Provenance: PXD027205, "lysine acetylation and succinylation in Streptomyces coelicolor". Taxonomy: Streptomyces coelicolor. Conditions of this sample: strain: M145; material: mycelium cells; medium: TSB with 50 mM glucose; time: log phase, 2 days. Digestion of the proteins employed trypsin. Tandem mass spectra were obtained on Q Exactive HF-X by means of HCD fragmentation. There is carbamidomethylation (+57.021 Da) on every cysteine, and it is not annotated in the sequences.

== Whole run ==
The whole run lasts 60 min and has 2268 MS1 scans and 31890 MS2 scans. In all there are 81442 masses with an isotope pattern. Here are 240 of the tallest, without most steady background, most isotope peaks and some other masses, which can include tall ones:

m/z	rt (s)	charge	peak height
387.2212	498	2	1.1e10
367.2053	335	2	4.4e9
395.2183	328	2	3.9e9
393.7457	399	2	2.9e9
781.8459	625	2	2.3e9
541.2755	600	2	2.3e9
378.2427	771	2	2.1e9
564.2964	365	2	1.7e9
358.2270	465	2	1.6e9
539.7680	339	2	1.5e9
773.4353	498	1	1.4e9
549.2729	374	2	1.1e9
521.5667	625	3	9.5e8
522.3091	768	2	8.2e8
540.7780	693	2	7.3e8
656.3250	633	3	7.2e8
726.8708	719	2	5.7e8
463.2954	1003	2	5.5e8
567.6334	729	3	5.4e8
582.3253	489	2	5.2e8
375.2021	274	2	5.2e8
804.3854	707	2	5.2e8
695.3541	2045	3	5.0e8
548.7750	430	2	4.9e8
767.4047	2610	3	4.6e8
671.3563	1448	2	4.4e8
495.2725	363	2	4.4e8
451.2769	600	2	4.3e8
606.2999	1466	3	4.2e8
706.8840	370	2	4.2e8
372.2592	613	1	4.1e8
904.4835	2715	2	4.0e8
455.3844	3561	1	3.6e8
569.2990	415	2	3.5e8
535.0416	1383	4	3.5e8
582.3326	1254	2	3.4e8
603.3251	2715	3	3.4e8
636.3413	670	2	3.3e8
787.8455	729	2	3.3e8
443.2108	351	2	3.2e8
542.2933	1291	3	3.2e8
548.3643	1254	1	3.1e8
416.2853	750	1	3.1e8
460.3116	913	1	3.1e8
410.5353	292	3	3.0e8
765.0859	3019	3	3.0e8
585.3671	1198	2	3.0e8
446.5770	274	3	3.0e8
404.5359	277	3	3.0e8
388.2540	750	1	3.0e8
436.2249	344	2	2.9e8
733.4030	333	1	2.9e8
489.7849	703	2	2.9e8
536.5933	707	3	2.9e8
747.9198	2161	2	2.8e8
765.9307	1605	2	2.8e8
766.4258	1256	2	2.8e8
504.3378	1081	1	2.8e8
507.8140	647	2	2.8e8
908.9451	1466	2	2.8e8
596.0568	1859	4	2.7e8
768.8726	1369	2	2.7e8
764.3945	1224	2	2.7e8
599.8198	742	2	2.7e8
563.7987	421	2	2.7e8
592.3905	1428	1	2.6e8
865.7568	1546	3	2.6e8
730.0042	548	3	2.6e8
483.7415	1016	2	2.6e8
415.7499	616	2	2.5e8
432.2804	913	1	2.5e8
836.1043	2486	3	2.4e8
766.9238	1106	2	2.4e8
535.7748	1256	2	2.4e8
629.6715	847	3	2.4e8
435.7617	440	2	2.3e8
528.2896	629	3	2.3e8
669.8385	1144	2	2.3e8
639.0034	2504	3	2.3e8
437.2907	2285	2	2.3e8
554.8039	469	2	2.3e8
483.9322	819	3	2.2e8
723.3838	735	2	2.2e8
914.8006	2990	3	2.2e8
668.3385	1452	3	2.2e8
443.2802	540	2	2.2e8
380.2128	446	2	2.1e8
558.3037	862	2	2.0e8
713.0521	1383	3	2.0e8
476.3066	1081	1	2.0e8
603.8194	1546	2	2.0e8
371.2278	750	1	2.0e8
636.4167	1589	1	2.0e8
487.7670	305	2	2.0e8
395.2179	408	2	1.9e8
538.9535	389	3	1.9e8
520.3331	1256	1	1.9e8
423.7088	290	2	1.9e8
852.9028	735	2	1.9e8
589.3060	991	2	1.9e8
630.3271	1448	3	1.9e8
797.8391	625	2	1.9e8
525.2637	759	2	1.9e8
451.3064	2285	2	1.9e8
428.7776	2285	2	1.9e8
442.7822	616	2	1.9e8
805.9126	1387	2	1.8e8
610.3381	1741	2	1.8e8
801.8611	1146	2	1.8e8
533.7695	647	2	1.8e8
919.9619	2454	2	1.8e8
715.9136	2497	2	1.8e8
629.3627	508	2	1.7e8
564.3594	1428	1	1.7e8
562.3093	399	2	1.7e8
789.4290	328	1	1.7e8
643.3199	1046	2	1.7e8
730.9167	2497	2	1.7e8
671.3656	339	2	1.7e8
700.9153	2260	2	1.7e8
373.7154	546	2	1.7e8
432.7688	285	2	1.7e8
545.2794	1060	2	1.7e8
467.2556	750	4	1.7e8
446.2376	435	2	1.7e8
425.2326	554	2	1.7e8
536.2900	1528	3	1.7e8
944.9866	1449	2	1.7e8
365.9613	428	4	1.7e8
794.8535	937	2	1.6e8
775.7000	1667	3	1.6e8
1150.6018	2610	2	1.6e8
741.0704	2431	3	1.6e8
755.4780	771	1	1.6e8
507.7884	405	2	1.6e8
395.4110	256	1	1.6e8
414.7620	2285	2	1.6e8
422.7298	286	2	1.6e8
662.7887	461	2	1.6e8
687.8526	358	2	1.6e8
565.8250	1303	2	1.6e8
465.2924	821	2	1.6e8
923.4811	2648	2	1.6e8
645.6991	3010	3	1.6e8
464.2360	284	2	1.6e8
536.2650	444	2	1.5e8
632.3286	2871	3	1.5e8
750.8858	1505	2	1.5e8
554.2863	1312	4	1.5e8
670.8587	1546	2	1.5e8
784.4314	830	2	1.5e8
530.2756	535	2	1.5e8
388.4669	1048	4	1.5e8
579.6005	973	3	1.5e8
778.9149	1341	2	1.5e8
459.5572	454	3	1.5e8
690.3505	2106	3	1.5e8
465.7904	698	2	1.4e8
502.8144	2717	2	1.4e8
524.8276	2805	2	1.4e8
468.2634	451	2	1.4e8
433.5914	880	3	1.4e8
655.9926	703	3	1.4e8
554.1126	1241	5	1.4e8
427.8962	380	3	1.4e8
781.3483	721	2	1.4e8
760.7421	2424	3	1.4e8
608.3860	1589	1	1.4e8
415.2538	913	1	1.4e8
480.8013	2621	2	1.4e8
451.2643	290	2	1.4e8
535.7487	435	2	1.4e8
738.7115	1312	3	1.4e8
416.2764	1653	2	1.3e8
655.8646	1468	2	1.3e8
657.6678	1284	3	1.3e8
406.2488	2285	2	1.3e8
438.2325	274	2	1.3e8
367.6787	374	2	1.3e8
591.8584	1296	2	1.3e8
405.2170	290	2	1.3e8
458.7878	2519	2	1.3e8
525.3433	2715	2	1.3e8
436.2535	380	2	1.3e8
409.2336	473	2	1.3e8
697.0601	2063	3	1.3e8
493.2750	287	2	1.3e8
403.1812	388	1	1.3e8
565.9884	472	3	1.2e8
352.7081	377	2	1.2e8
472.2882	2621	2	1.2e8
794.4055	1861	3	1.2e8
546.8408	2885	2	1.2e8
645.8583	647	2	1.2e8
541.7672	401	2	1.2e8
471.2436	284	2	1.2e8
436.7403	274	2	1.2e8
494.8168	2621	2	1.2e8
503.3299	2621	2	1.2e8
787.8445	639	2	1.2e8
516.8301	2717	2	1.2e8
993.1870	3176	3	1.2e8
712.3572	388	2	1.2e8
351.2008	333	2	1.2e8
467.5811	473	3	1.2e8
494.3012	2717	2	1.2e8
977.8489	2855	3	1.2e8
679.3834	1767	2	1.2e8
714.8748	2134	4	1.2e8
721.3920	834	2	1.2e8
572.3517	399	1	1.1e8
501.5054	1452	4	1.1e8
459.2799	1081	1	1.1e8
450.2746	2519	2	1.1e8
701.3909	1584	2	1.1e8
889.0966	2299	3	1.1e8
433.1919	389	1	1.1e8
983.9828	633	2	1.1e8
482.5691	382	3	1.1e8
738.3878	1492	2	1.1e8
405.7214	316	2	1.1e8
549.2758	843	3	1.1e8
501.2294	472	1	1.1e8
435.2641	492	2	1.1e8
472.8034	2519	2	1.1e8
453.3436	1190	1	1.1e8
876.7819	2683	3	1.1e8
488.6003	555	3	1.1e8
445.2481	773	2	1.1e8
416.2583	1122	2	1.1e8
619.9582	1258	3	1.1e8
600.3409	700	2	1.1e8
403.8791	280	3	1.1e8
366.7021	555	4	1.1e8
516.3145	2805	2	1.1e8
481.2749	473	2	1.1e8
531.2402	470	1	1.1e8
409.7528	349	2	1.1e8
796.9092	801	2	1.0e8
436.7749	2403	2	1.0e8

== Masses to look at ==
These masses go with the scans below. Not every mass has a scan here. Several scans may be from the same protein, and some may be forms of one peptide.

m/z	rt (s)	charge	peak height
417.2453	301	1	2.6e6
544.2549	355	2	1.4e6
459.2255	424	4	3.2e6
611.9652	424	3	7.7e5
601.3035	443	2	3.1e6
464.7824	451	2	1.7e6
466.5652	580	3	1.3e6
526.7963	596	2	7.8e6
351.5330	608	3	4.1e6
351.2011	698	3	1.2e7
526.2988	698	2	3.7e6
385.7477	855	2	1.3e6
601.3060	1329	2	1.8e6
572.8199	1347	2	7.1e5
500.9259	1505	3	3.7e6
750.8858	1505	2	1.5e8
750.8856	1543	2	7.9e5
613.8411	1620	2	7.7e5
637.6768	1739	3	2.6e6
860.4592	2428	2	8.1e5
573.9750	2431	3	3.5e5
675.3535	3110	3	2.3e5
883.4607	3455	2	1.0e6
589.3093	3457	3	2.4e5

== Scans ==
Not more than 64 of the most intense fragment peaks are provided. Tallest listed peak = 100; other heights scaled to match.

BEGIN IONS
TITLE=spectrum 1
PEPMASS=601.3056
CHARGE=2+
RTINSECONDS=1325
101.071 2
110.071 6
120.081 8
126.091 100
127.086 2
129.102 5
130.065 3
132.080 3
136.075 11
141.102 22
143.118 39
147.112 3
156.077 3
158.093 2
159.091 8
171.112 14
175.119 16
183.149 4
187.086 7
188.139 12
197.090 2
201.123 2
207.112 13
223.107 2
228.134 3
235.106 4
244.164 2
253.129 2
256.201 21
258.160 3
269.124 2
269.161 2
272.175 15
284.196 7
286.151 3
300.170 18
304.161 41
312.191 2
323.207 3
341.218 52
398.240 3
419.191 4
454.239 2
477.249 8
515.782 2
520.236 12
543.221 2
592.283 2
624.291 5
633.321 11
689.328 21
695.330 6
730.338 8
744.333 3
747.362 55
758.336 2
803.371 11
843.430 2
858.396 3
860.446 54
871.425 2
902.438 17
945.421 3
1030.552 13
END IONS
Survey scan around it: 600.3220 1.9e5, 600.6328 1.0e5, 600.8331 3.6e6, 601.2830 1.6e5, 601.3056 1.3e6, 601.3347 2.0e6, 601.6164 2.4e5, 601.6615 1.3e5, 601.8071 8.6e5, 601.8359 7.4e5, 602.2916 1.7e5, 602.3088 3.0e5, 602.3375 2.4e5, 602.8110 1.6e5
Fragment assignments: {"y1-H2O+": 129.102, "y1+": 147.112, "immonium W": 159.091, "a2+": 272.175, "b2+": 300.170, "y4+": 477.249, "y6+": 689.328, "y7+": 803.371, "y8+": 902.438}
Possible peptides:
#1 LWVNPDCGLK	90%

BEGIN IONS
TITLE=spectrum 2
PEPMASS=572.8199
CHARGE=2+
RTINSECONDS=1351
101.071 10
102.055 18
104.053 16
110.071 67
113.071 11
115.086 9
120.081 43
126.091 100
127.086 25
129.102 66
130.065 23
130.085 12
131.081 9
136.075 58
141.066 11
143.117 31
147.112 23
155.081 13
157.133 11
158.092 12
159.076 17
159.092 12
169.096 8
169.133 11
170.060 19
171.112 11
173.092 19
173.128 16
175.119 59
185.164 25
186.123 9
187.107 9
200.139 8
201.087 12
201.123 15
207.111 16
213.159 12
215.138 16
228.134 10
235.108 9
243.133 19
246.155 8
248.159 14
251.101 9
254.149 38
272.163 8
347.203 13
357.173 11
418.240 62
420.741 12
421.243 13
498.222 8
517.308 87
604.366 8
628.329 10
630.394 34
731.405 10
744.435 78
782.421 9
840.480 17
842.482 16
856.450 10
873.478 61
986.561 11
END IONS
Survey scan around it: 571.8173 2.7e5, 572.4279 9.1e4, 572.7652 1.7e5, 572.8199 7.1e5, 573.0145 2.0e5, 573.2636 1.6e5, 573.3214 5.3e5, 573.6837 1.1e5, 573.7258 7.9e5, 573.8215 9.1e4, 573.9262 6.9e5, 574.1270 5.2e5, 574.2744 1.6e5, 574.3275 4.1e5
Fragment assignments: {"immonium E": 102.055, "a2+": 131.081, "b2-H2O+": 141.066, "y1-NH3+": 158.092, "b2+": 159.076, "y1+": 175.119, "y2+": 246.155, "b3-H2O+": 254.149, "b3+": 272.163, "y3+": 347.203, "internal LEN": 357.173, "y4+": 418.240, "b5-NH3+": 498.222, "y5+": 517.308, "b6+": 628.329, "y6+": 630.394, "y7+": 744.435, "y8-NH3+": 856.450, "y8+": 873.478, "y9+": 986.561}
Possible peptides:
#1 ASLENLVATAR	99%

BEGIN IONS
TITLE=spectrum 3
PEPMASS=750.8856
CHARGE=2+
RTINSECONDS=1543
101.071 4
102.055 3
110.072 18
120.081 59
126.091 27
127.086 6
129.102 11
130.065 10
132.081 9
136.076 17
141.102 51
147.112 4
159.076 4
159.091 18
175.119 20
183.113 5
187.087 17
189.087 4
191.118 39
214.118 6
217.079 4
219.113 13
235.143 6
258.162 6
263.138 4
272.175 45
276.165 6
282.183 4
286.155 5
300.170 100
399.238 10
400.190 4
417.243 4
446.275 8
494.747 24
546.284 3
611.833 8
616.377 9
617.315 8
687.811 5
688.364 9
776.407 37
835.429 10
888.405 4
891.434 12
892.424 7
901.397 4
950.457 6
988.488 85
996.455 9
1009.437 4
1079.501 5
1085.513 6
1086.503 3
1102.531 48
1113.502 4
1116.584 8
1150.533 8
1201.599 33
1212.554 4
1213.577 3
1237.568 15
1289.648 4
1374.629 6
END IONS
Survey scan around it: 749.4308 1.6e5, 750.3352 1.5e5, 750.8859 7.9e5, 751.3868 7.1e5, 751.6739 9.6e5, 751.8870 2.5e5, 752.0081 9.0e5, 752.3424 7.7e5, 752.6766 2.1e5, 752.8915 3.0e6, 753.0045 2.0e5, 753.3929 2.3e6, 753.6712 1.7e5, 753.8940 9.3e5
Relative to scan 1, the neutral mass is about 299.16 Da heavier. The peaks in common include that scan's b2+. Shifted by that mass: that scan's y1+ to 446.275 (y3+ here), y4+ to 776.407 (y6+ here), y6+ to 988.488 (y8+ here), y7+ to 1102.531 (y9+ here), y8+ to 1201.599 (y10+ here).
Fragment assignments: {"immonium K(ac)-NH3": 126.091, "immonium W": 159.091, "y1+": 175.119, "internal VN": 214.118, "internal WV-CO": 258.162, "a2+": 272.175, "y2+": 276.165, "internal WV": 286.155, "b2+": 300.170, "b3+": 399.238, "y3+": 446.275, "y8++": 494.747, "y5+": 616.377, "y6+": 776.407, "y7+": 891.434, "y8+": 988.488, "y9-NH3+": 1085.513, "y9+": 1102.531, "y10+": 1201.599}
Possible peptides:
#1 LWVNPDCGLK(ac)TR	99%

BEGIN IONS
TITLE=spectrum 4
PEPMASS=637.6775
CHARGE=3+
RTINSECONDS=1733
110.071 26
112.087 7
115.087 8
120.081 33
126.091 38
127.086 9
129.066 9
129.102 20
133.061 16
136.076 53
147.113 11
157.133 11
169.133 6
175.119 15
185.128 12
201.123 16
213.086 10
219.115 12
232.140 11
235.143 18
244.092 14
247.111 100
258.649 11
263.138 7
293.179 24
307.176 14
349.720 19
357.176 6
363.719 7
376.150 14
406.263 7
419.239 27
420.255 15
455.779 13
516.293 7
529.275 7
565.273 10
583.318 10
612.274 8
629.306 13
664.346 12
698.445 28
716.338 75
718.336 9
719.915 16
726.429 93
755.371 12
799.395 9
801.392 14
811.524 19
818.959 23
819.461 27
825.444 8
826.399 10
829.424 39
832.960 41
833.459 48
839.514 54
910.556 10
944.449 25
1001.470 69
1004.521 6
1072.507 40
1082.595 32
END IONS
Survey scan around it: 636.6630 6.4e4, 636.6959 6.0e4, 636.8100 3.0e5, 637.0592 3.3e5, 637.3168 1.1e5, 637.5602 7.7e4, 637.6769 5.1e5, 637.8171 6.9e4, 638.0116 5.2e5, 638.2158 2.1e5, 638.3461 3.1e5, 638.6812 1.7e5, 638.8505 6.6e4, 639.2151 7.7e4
Fragment assignments: {"immonium R-NH3": 112.087, "internal AG": 129.066, "immonium Y": 136.076, "internal LA-CO": 157.133, "internal LA": 185.128, "internal IS": 201.123, "a2+": 235.143, "internal AGD": 244.092, "y2+": 247.111, "b4++": 258.649, "b2+": 263.138, "b5++": 307.176, "internal LAGD": 357.176, "b6++": 363.719, "y3+": 376.150, "b3+": 419.239, "b8++": 455.779, "b4+": 516.293, "y16+++": 583.318, "y5-NH3+": 612.274, "y5+": 629.306, "y6+": 716.338, "b13++": 719.915, "b6+": 726.429, "y7+": 829.424, "b15++": 832.960, "b15++ M+1": 833.459, "b7+": 839.514, "b8+": 910.556, "y8+": 944.449, "y9+": 1001.470, "y10+": 1072.507, "b10+": 1082.595}
Possible peptides:
#1 YVRPPILAGDISRPEPM	99%

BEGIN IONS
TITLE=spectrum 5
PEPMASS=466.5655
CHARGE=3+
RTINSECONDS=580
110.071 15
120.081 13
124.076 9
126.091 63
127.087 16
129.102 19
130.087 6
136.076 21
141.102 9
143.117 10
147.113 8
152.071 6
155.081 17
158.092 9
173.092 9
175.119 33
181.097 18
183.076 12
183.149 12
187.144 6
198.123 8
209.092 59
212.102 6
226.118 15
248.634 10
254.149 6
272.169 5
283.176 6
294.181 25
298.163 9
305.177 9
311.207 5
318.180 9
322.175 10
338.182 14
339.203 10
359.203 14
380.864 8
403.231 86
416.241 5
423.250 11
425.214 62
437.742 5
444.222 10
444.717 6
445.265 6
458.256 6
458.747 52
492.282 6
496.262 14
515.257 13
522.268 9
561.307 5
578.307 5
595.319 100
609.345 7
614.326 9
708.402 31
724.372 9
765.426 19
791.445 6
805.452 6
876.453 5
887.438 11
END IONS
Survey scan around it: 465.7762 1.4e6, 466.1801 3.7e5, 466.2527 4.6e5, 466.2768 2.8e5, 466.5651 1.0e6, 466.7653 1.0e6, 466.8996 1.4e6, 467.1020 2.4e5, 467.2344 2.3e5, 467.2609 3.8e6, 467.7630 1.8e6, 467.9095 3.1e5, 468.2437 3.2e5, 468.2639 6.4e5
Fragment assignments: {"immonium H": 110.071, "immonium Y": 136.076, "y1-NH3+": 158.092, "a2+": 173.092, "y1+": 175.119, "b2-H2O+": 183.076, "y4++": 248.634, "y2+": 272.169, "y5++": 305.177, "y3+": 359.203, "y10+++": 380.864, "y7++": 444.222, "y4+": 496.262, "y9++": 522.268, "y5+": 609.345, "y6+": 724.372, "y7+": 887.438}
Possible peptides:
#1 EAGPGVYDIHSPR	99%

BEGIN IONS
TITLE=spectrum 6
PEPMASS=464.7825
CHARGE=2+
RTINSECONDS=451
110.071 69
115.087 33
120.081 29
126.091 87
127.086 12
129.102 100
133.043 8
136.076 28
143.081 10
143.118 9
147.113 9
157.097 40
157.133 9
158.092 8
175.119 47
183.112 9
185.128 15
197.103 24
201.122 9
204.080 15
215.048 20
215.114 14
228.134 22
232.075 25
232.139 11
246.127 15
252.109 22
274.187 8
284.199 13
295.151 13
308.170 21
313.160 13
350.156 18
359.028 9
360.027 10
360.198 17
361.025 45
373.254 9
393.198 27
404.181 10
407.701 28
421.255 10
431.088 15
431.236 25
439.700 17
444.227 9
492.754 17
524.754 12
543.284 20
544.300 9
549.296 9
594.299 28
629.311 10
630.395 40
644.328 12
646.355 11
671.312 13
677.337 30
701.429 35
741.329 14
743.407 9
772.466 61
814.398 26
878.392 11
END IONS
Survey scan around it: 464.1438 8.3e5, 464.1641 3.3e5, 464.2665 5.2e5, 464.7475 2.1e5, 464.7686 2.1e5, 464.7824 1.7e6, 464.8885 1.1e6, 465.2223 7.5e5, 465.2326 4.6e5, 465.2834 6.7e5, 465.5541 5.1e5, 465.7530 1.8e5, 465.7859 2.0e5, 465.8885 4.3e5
Fragment assignments: {"immonium K(ac)-NH3": 126.091, "a2+": 129.102, "immonium K(ac)": 143.118, "b2+": 157.097, "y1-NH3+": 158.092, "y1+": 175.119, "b3+": 228.134, "y2+": 274.187, "y3+": 373.254, "y5+": 630.395, "y6+": 701.429, "y7+": 772.466}
Possible peptides:
#1 GVAASK(ac)VVR	99%

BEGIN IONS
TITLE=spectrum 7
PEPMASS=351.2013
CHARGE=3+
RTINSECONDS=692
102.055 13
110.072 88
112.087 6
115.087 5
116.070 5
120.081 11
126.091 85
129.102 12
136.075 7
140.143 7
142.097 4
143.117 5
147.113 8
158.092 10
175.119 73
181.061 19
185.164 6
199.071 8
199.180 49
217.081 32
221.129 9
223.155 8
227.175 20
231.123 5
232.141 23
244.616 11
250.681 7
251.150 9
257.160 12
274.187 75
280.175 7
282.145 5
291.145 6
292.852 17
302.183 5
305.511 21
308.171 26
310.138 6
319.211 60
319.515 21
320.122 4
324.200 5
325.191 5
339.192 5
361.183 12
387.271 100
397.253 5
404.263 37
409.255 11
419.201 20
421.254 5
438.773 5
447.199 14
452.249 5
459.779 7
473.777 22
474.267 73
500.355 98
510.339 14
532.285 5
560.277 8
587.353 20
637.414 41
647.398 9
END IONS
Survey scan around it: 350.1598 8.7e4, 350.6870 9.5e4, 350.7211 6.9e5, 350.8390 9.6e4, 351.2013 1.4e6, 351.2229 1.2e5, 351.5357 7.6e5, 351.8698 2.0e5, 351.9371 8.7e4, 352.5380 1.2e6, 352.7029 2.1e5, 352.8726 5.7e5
Fragment assignments: {"immonium E": 102.055, "immonium H": 110.072, "immonium R-NH3": 112.087, "immonium K(ac)-NH3": 126.091, "immonium K(ac)": 143.117, "y1-NH3+": 158.092, "y1+": 175.119, "internal LL-CO": 199.180, "a2+": 217.081, "internal HL-CO": 223.155, "internal LL": 227.175, "y4++": 250.681, "internal HL": 251.150, "y2-NH3+": 257.160, "y2+": 274.187, "internal K(ac)H-CO": 280.175, "internal K(ac)H": 308.171, "y5++": 319.211, "y3+": 387.271, "y6++": 404.263, "internal K(ac)HL": 421.254, "y7-H2O++": 459.779, "y4+": 500.355, "y5+": 637.414}
Possible peptides:
#1 DEK(ac)HLLVR	99%

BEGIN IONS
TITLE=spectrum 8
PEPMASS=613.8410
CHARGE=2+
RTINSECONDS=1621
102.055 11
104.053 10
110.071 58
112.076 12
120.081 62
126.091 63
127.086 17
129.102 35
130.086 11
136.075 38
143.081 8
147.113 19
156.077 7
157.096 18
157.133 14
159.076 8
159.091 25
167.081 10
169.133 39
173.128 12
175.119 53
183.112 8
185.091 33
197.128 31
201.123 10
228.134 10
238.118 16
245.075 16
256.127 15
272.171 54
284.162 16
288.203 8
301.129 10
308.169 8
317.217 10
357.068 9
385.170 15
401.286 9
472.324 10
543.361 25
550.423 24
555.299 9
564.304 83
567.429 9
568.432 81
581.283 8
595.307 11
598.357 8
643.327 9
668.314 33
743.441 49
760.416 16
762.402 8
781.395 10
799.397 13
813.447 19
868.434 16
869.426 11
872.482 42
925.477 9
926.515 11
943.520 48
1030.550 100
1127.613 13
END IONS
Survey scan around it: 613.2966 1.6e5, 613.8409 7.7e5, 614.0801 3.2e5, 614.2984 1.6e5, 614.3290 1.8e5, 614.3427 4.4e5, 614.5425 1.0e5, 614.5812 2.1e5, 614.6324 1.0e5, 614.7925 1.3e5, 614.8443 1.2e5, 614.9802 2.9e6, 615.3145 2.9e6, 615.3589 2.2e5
Fragment assignments: {"immonium E": 102.055, "a2+": 169.133, "y1+": 175.119, "b2+": 197.128, "internal PSA-H2O": 238.118, "internal PSA": 256.127, "b3+": 284.162, "y2+": 288.203, "internal PSAE": 385.170, "y3+": 401.286, "y4+": 472.324, "y5+": 543.361, "y11-H2O++": 555.299, "y11++": 564.304, "y7+": 743.441, "y8+": 872.482, "y9+": 943.520, "y10+": 1030.550, "y11+": 1127.613}
Possible peptides:
#1 VPSAEEAAALLR	99%

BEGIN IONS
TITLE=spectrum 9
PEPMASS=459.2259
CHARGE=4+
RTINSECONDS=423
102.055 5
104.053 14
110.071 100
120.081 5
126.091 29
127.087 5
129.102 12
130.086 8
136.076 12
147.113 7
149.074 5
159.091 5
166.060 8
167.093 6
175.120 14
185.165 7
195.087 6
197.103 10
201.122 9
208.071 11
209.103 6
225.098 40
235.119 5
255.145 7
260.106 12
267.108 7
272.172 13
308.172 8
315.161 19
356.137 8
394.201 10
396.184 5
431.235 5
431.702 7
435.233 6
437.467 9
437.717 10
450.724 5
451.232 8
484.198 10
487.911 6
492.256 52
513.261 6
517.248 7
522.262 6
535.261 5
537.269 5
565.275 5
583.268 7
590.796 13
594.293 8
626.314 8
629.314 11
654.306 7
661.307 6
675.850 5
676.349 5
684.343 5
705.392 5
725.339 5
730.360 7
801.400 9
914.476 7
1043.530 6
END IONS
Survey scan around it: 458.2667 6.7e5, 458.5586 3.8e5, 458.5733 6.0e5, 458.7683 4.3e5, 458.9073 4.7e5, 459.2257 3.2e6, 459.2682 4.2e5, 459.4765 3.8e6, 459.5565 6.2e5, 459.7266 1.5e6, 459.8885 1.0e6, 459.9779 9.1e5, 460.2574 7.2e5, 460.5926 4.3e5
Fragment assignments: {"immonium E": 102.055, "immonium M": 104.053, "immonium H": 110.071, "immonium Y": 136.076, "internal HG-CO": 167.093, "y1+": 175.120, "internal HG": 195.087, "a2+": 197.103, "internal AH": 209.103, "b2+": 225.098, "y2-NH3+": 255.145, "internal MQ": 260.106, "internal HE": 267.108, "y2+": 272.172, "internal VAH": 308.172, "y5++": 315.161, "b3+": 356.137, "y10+++": 394.201, "b7++": 396.184, "y3+": 435.233, "y15++++": 437.467, "y15++++ M+1": 437.717, "internal AHEL": 451.232, "b4+": 484.198, "y4+": 492.256, "y9-H2O++": 513.261, "b9++": 517.248, "y9++": 522.262, "y14+++": 537.269, "b5+": 583.268, "y10++": 590.796, "y11++": 626.314, "y5+": 629.314, "b6+": 654.306, "y12++": 675.850, "y12++ M+1": 676.349, "y6+": 730.360, "y7+": 801.400, "y8+": 914.476, "y9+": 1043.530}
Possible peptides:
#1 SHMQVAHELATHGYPR	99%

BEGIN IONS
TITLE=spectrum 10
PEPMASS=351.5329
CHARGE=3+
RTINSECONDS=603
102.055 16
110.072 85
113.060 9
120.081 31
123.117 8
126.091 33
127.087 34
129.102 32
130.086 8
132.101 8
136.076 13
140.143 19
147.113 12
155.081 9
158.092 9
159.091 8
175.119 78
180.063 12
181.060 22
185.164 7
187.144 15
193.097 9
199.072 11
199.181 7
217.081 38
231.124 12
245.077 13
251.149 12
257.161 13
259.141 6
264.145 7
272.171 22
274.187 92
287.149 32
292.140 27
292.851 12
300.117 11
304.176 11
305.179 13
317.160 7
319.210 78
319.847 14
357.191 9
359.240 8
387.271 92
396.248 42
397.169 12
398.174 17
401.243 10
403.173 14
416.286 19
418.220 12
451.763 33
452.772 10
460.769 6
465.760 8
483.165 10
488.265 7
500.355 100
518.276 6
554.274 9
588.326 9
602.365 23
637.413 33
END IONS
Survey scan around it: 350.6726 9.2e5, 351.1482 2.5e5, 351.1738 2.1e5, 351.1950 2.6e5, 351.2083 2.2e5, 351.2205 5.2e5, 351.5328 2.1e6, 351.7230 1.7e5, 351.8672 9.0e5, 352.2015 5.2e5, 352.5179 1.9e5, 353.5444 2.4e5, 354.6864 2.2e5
Fragment assignments: {"immonium E": 102.055, "immonium H": 110.072, "immonium K(ac)-NH3": 126.091, "y1-NH3+": 158.092, "y1+": 175.119, "a2+": 217.081, "b2+": 245.077, "internal HL": 251.149, "y2-NH3+": 257.161, "y2+": 274.187, "y5++": 319.210, "y3+": 387.271, "b3-H2O+": 397.169, "y4+": 500.355, "y5+": 637.413}
Possible peptides:
#1 DEK(ac)HLLVR at M+1	90%

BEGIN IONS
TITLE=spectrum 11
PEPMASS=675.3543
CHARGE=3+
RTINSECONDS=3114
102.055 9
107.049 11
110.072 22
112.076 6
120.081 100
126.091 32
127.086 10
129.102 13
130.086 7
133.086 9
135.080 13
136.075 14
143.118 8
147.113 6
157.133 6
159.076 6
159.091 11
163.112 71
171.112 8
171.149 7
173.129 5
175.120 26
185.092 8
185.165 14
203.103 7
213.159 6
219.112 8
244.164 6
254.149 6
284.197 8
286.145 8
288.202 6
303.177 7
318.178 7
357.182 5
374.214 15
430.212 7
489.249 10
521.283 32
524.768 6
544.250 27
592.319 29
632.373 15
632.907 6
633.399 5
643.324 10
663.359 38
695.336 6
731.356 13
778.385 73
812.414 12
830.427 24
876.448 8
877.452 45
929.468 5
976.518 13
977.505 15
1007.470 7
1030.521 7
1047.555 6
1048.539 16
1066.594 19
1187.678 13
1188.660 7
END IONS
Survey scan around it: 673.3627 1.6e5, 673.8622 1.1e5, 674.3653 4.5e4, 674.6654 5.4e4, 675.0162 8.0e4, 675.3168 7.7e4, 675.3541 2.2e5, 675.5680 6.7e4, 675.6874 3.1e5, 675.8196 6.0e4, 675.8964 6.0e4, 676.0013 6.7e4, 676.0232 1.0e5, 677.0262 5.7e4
Fragment assignments: {"immonium E": 102.055, "immonium F": 120.081, "immonium K(ac)-NH3": 126.091, "immonium K(ac)": 143.118, "internal AS": 159.076, "internal AV": 171.112, "y1+": 175.120, "b2-H2O+": 185.092, "b2+": 203.103, "internal FA": 219.112, "y2+": 303.177, "y3-NH3+": 357.182, "y3+": 374.214, "b9++": 489.249, "y4+": 521.283, "b10++": 524.768, "y5+": 592.319, "y6+": 663.359, "b7+": 731.356, "y7+": 778.385, "b8-H2O+": 812.414, "b8+": 830.427, "y8+": 877.452, "y9+": 976.518, "b9+": 977.505, "b10-H2O+": 1030.521, "y10+": 1047.555, "b10+": 1048.539}
Possible peptides:
#1 TTASK(ac)AEVFAVVDAAFAQR	99%

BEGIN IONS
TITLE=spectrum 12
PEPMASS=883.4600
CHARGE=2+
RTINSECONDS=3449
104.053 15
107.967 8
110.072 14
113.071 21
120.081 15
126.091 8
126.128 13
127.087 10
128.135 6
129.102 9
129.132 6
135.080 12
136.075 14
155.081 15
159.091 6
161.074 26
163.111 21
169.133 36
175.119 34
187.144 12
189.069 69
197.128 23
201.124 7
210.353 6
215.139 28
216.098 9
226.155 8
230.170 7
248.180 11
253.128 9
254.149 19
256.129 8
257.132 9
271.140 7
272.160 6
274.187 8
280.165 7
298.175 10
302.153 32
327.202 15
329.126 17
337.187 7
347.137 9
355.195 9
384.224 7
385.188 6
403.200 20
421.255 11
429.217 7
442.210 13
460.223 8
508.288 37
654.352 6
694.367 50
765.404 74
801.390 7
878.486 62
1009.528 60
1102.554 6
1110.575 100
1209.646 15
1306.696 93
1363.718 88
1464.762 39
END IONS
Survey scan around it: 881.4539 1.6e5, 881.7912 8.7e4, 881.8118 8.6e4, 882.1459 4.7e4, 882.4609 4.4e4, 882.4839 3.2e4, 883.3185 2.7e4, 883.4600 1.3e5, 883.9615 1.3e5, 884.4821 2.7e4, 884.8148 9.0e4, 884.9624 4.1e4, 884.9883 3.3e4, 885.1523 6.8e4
Fragment assignments: {"immonium M": 104.053, "immonium F": 120.081, "internal GP-CO": 127.087, "internal GP": 155.081, "immonium W": 159.091, "a2+": 161.074, "internal PV-CO": 169.133, "y1+": 175.119, "internal LT-CO": 187.144, "b2+": 189.069, "internal PV": 197.128, "internal VT": 201.124, "internal LT": 215.139, "internal GPV": 254.149, "internal TGP": 256.129, "internal LTG": 272.160, "y2+": 274.187, "internal PVT-H2O": 280.165, "internal PVT": 298.175, "b3+": 302.153, "internal TGPV": 355.195, "b4-H2O+": 385.188, "b4+": 403.200, "y3+": 421.255, "internal PVTM": 429.217, "b5-H2O+": 442.210, "b5+": 460.223, "y4+": 508.288, "y5+": 694.367, "y6+": 765.404, "y7+": 878.486, "y8+": 1009.528, "y9+": 1110.575, "y10+": 1209.646, "y11+": 1306.696, "y12+": 1363.718, "y13+": 1464.762}
Possible peptides:
#1 GMLTGPVTMLAWSFVR	99%

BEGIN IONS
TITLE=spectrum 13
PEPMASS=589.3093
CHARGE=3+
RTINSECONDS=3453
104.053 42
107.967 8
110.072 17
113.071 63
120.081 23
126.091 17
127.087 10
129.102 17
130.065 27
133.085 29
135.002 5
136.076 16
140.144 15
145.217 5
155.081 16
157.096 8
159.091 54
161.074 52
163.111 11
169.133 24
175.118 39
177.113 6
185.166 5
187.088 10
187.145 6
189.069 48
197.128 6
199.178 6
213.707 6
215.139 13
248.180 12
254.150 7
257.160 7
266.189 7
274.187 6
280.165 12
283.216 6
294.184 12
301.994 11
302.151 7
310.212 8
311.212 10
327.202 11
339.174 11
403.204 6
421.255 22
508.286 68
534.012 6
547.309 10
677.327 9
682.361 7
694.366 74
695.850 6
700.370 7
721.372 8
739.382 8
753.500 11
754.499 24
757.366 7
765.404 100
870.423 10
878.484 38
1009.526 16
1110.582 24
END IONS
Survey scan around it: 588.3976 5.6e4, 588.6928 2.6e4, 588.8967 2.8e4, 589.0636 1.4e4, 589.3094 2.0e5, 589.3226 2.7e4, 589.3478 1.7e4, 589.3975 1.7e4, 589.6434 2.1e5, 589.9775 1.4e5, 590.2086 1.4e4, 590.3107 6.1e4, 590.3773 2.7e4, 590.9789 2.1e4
Same neutral mass as scan 12, in a different charge state and at about the same time. Recurring here: that scan's y2+, y3+, y4+, y5+, y6+, y7+, y8+ and y9+.
Fragment assignments: {"immonium M": 104.053, "immonium F": 120.081, "internal GP-CO": 127.087, "internal GP": 155.081, "immonium W": 159.091, "a2+": 161.074, "internal PV-CO": 169.133, "y1+": 175.118, "internal LT-CO": 187.145, "b2+": 189.069, "internal PV": 197.128, "internal LT": 215.139, "internal GPV": 254.150, "y2-NH3+": 257.160, "y2+": 274.187, "b3+": 302.151, "y5-NH3++": 339.174, "b4+": 403.204, "y3+": 421.255, "y4+": 508.286, "y12++": 682.361, "y5+": 694.366, "b8-H2O+": 739.382, "y6+": 765.404, "b9-H2O+": 870.423, "y7+": 878.484, "y8+": 1009.526, "y9+": 1110.582}
Possible peptides:
#1 GMLTGPVTMLAWSFVR	99%

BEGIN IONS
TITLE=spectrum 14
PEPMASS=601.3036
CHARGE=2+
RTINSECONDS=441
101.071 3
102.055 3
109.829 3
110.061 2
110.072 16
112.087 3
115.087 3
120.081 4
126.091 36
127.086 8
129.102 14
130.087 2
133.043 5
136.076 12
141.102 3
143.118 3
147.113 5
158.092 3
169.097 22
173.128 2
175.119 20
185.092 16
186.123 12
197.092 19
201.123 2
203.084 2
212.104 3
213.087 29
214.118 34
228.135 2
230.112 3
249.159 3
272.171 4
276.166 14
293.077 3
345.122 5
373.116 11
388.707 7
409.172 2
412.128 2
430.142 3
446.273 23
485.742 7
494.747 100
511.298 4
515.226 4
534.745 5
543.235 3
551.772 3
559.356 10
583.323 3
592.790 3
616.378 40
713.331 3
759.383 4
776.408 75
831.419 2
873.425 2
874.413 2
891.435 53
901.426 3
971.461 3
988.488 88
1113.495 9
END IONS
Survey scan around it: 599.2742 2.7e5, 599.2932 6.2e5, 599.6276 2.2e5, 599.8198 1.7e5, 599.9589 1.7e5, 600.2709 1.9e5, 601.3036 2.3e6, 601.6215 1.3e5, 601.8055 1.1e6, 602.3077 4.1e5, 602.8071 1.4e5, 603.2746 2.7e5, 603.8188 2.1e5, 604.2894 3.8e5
Compared with scan 3, this peptide measures about 299.16 Da lighter. Recurring here: scan 3's y1+, y2+, y3+, y5+, y6+, y7+, y8+ and y8++.
Fragment assignments: {"immonium R-NH3": 112.087, "immonium K(ac)-NH3": 126.091, "immonium C(cam)": 133.043, "immonium K(ac)": 143.118, "y1-NH3+": 158.092, "y1+": 175.119, "internal PD-CO": 185.092, "a2+": 186.123, "b2-NH3+": 197.092, "internal NP": 212.104, "internal PD": 213.087, "b2+": 214.118, "y2+": 276.166, "internal PDC": 373.116, "y6++": 388.707, "b4-NH3+": 409.172, "internal PDCG": 430.142, "y3+": 446.273, "y8-H2O++": 485.742, "y8++": 494.747, "y9++": 551.772, "y4+": 559.356, "parent-NH3++": 592.790, "y5+": 616.378, "internal PDCGLK(ac)": 713.331, "y6-NH3+": 759.383, "y6+": 776.408, "y7-H2O+": 873.425, "y7-NH3+": 874.413, "y7+": 891.435, "y8-NH3+": 971.461, "y8+": 988.488}
Possible peptides:
#1 VNPDCGLK(ac)TR	99%

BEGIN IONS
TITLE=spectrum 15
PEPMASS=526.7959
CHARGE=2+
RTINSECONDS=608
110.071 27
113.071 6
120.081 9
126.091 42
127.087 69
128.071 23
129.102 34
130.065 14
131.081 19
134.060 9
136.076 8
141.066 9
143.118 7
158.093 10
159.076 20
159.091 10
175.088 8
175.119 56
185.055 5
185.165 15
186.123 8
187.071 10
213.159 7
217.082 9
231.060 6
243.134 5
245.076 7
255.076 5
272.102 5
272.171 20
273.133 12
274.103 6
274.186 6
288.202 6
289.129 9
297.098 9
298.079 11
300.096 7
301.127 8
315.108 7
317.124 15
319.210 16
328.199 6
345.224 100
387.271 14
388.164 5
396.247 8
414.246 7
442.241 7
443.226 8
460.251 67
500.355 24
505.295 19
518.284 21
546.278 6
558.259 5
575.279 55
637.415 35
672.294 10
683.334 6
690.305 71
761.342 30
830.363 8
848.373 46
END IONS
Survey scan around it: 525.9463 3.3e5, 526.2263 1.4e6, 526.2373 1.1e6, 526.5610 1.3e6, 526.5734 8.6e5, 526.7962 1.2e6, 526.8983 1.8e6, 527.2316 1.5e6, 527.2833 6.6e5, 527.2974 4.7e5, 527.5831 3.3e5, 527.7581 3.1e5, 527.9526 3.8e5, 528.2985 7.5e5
Against scan 7, the neutral mass is about 1.00 Da heavier. The peaks in common include scan 7's y1+, y2+, y3+, y4+, y5+ and y5++.
Fragment assignments: {"immonium H": 110.071, "y1-NH3+": 158.093, "y1+": 175.119, "a2+": 217.082, "b2+": 245.076, "y2+": 274.186, "y5++": 319.210, "y3+": 387.271, "y6-NH3++": 396.247, "y4+": 500.355, "parent-NH3++": 518.284, "y5+": 637.415}
Possible peptides:
#1 DEK(carb)HLLVR	90%

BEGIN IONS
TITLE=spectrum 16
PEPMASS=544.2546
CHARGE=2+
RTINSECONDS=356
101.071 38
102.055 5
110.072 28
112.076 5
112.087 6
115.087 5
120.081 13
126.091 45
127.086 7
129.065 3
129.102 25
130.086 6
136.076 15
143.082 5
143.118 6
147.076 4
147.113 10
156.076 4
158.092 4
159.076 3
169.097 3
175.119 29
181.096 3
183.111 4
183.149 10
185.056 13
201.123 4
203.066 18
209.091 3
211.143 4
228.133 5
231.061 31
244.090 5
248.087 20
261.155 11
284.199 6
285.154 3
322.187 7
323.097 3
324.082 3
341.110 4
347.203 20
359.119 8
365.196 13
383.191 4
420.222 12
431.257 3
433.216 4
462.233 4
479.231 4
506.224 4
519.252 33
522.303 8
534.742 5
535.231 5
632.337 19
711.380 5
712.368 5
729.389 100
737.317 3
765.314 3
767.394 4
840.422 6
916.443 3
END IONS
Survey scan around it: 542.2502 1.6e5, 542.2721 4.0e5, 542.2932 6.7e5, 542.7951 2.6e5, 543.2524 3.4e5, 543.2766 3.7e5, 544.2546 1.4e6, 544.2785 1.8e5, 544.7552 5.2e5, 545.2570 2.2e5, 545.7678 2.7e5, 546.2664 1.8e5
Fragment assignments: {"immonium Q": 101.071, "immonium R-NH3": 112.087, "y1-NH3+": 158.092, "y1+": 175.119, "internal PL-CO": 183.149, "a2+": 203.066, "internal PL": 211.143, "b2+": 231.061, "internal DQ": 244.090, "b3-H2O+": 341.110, "y3+": 347.203, "b3+": 359.119, "y7++": 365.196, "internal PLGD": 383.191, "y8-H2O++": 420.222, "y4+": 462.233, "y5+": 519.252, "y6+": 632.337, "y7-H2O+": 711.380, "y7-NH3+": 712.368, "y7+": 729.389, "y8-NH3+": 840.422}
Possible peptides:
#1 DDQPLGDTAR	99%

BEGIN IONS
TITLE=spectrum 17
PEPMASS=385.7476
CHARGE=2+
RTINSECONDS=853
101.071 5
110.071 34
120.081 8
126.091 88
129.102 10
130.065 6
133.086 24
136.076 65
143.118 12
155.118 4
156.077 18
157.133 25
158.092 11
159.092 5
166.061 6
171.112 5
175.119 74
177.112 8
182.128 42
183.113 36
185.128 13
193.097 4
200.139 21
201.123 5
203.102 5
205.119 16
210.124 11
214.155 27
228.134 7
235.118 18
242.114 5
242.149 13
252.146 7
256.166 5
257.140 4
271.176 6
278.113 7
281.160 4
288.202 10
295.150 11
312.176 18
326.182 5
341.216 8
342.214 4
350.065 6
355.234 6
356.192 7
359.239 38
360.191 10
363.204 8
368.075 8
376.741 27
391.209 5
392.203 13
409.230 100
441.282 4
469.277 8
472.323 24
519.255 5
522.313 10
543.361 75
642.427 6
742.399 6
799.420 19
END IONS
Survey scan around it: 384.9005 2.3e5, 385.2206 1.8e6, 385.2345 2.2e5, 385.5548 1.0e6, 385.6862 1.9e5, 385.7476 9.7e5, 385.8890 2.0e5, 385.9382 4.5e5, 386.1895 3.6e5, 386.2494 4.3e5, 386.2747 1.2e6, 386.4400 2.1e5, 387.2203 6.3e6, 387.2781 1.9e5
Fragment assignments: {"a1+": 101.071, "y1-NH3+": 158.092, "y1+": 175.119, "a2+": 200.139, "b2-H2O+": 210.124, "b2+": 228.134, "internal ALA": 256.166, "a3+": 271.176, "b3-H2O+": 281.160, "y2+": 288.202, "y3-NH3+": 342.214, "internal VALA": 355.234, "y3+": 359.239, "parent-H2O++": 376.741, "y4+": 472.323, "y5+": 543.361, "y6+": 642.427}
Possible peptides:
#1 QVALALR	98%

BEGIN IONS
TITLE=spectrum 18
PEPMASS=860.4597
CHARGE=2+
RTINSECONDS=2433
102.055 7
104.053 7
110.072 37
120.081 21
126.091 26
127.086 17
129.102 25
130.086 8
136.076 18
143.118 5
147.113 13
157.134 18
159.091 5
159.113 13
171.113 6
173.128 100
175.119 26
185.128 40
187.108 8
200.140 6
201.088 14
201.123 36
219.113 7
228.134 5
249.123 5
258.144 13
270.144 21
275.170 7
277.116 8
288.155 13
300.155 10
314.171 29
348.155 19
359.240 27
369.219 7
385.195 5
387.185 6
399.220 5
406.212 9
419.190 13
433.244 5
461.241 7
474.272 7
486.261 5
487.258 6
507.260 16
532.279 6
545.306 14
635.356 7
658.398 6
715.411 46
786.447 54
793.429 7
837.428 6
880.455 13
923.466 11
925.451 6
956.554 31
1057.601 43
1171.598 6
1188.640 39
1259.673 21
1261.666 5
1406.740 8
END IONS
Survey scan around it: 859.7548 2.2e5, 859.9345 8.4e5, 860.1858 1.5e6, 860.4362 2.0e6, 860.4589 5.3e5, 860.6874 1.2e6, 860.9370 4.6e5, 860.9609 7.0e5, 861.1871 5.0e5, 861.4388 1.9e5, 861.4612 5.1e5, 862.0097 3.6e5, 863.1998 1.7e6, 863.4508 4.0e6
Fragment assignments: {"immonium E": 102.055, "immonium M": 104.053, "immonium F": 120.081, "immonium K(ac)-NH3": 126.091, "immonium K(ac)": 143.118, "a2+": 157.134, "internal GL": 171.113, "y1+": 175.119, "b2+": 185.128, "internal AE": 201.088, "internal FA": 219.113, "internal EF-CO": 249.123, "internal EF": 277.116, "internal LAD": 300.155, "b3+": 314.171, "internal AEF": 348.155, "y3+": 359.240, "internal AEFA": 419.190, "a4+": 433.244, "b4+": 461.241, "y4+": 474.272, "b5+": 532.279, "y5+": 545.306, "y6+": 658.398, "y7+": 715.411, "y8+": 786.447, "y9+": 956.554, "y10+": 1057.601, "y11+": 1188.640, "y12+": 1259.673, "y13+": 1406.740}
Possible peptides:
#1 LAEFAMTK(ac)AGLADAIR	99%

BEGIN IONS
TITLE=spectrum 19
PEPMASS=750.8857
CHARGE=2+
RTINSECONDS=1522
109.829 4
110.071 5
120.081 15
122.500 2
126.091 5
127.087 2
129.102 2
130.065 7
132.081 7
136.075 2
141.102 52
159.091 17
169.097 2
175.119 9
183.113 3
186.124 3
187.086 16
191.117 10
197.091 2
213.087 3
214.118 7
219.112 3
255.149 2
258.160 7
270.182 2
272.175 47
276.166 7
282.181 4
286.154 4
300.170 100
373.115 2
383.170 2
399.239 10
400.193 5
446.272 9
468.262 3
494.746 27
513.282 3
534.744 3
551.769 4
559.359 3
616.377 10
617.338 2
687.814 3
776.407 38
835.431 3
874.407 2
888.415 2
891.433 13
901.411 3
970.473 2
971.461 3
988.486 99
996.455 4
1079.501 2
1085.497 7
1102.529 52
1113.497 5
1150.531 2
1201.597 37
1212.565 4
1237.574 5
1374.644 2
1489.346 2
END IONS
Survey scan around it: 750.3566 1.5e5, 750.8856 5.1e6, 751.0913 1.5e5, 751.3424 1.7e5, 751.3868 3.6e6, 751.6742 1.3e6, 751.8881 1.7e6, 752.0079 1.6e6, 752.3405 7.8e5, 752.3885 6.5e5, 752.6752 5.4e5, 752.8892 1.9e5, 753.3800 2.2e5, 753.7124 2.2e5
The same precursor as scan 3 and at about the same time. The peaks in common include that scan's y3+, y5+, y6+, y7+, y8+, y8++, y9+ and y10+.
Fragment assignments: {"immonium K(ac)-NH3": 126.091, "immonium W": 159.091, "y1+": 175.119, "internal VN-CO": 186.124, "internal PD": 213.087, "internal VN": 214.118, "internal WV-CO": 258.160, "a2+": 272.175, "y2+": 276.166, "internal WV": 286.154, "b2+": 300.170, "internal PDC": 373.115, "b3+": 399.239, "y3+": 446.272, "y8++": 494.746, "b4+": 513.282, "y9++": 551.769, "y4+": 559.359, "y5+": 616.377, "y6+": 776.407, "y7-NH3+": 874.407, "y7+": 891.433, "y8-H2O+": 970.473, "y8-NH3+": 971.461, "y8+": 988.486, "y9-NH3+": 1085.497, "y9+": 1102.529, "y10+": 1201.597}
Possible peptides:
#1 LWVNPDCGLK(ac)TR	99%

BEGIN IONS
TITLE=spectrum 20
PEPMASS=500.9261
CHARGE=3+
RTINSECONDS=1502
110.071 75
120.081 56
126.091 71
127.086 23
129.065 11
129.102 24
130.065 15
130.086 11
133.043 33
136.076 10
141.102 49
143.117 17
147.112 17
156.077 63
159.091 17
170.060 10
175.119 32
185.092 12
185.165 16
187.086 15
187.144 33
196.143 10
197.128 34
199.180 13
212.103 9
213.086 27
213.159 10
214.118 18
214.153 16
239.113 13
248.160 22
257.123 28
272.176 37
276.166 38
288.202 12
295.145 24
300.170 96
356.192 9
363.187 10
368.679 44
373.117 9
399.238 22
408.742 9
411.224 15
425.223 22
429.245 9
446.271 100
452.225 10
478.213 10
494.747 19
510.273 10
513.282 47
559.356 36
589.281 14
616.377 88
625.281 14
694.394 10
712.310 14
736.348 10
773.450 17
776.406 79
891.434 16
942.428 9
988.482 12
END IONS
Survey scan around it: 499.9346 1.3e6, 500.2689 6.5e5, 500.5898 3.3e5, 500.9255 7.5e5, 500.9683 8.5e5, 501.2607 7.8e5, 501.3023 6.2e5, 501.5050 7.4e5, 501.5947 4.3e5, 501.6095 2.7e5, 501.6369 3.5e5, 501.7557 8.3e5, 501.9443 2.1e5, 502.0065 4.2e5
The same neutral mass as scan 3, in a different charge state. The peaks in common include that scan's y1+, y2+, y3+, y5+, y6+, y7+, y8+ and y8++.
Fragment assignments: {"immonium K(ac)-NH3": 126.091, "immonium C(cam)": 133.043, "immonium K(ac)": 143.117, "immonium W": 159.091, "y1+": 175.119, "a2+": 272.176, "y2+": 276.166, "b2+": 300.170, "internal PDC": 373.117, "b3+": 399.238, "y3-NH3+": 429.245, "y3+": 446.271, "y8++": 494.747, "b4+": 513.282, "y4+": 559.356, "y5+": 616.377, "y6+": 776.406, "y7+": 891.434, "y8+": 988.482}
Possible peptides:
#1 LWVNPDCGLK(ac)TR	99%

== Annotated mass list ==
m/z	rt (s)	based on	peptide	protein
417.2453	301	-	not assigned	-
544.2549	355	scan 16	DDQPLGDTAR	metE
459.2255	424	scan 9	SHMQVAHELATHGYPR	metE
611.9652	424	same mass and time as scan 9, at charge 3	SHMQVAHELATHGYPR	metE
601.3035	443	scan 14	VNPDCGLK(ac)TR	metE
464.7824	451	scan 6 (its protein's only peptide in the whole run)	GVAASK(ac)VVR	RNA polymerase sigma factor (Q9RD74) (rests on one peptide)
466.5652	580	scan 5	EAGPGVYDIHSPR	metE
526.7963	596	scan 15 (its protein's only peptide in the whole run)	DEK(carb)HLLVR	thrB (rests on one peptide)
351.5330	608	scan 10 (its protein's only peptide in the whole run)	DEK(ac)HLLVR at M+1	thrB (rests on one peptide)
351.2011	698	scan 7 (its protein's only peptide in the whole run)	DEK(ac)HLLVR	thrB (rests on one peptide)
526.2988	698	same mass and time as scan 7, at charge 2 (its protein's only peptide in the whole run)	DEK(ac)HLLVR	thrB (rests on one peptide)
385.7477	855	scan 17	QVALALR	metE
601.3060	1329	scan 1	LWVNPDCGLK	metE
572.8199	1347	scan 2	ASLENLVATAR	metE
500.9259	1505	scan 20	LWVNPDCGLK(ac)TR	metE
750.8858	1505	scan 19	LWVNPDCGLK(ac)TR	metE
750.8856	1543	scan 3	LWVNPDCGLK(ac)TR	metE
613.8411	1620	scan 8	VPSAEEAAALLR	metE
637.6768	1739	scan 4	YVRPPILAGDISRPEPM	metE
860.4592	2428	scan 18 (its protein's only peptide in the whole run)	LAEFAMTK(ac)AGLADAIR	TetR-family transcriptional regulator (Q9EWZ1) (rests on one peptide)
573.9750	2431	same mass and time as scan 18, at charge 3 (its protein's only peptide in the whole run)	LAEFAMTK(ac)AGLADAIR	TetR-family transcriptional regulator (Q9EWZ1) (rests on one peptide)
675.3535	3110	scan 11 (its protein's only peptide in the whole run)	TTASK(ac)AEVFAVVDAAFAQR	rsmA (rests on one peptide)
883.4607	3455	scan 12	GMLTGPVTMLAWSFVR	metE
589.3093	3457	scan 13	GMLTGPVTMLAWSFVR	metE

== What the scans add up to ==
- Scans 1, 2, 3, 4, 5, 8, 9, 12, 13, 14, 16, 17, 19 and 20: 11 peptides of 5-methyltetrahydropteroyltriglutamate--homocysteine methyltransferase (metE, Q93J59). These scans cover residues 531-547, 565-597, 684-724, 735-746 and 753-763 of its 772 residues.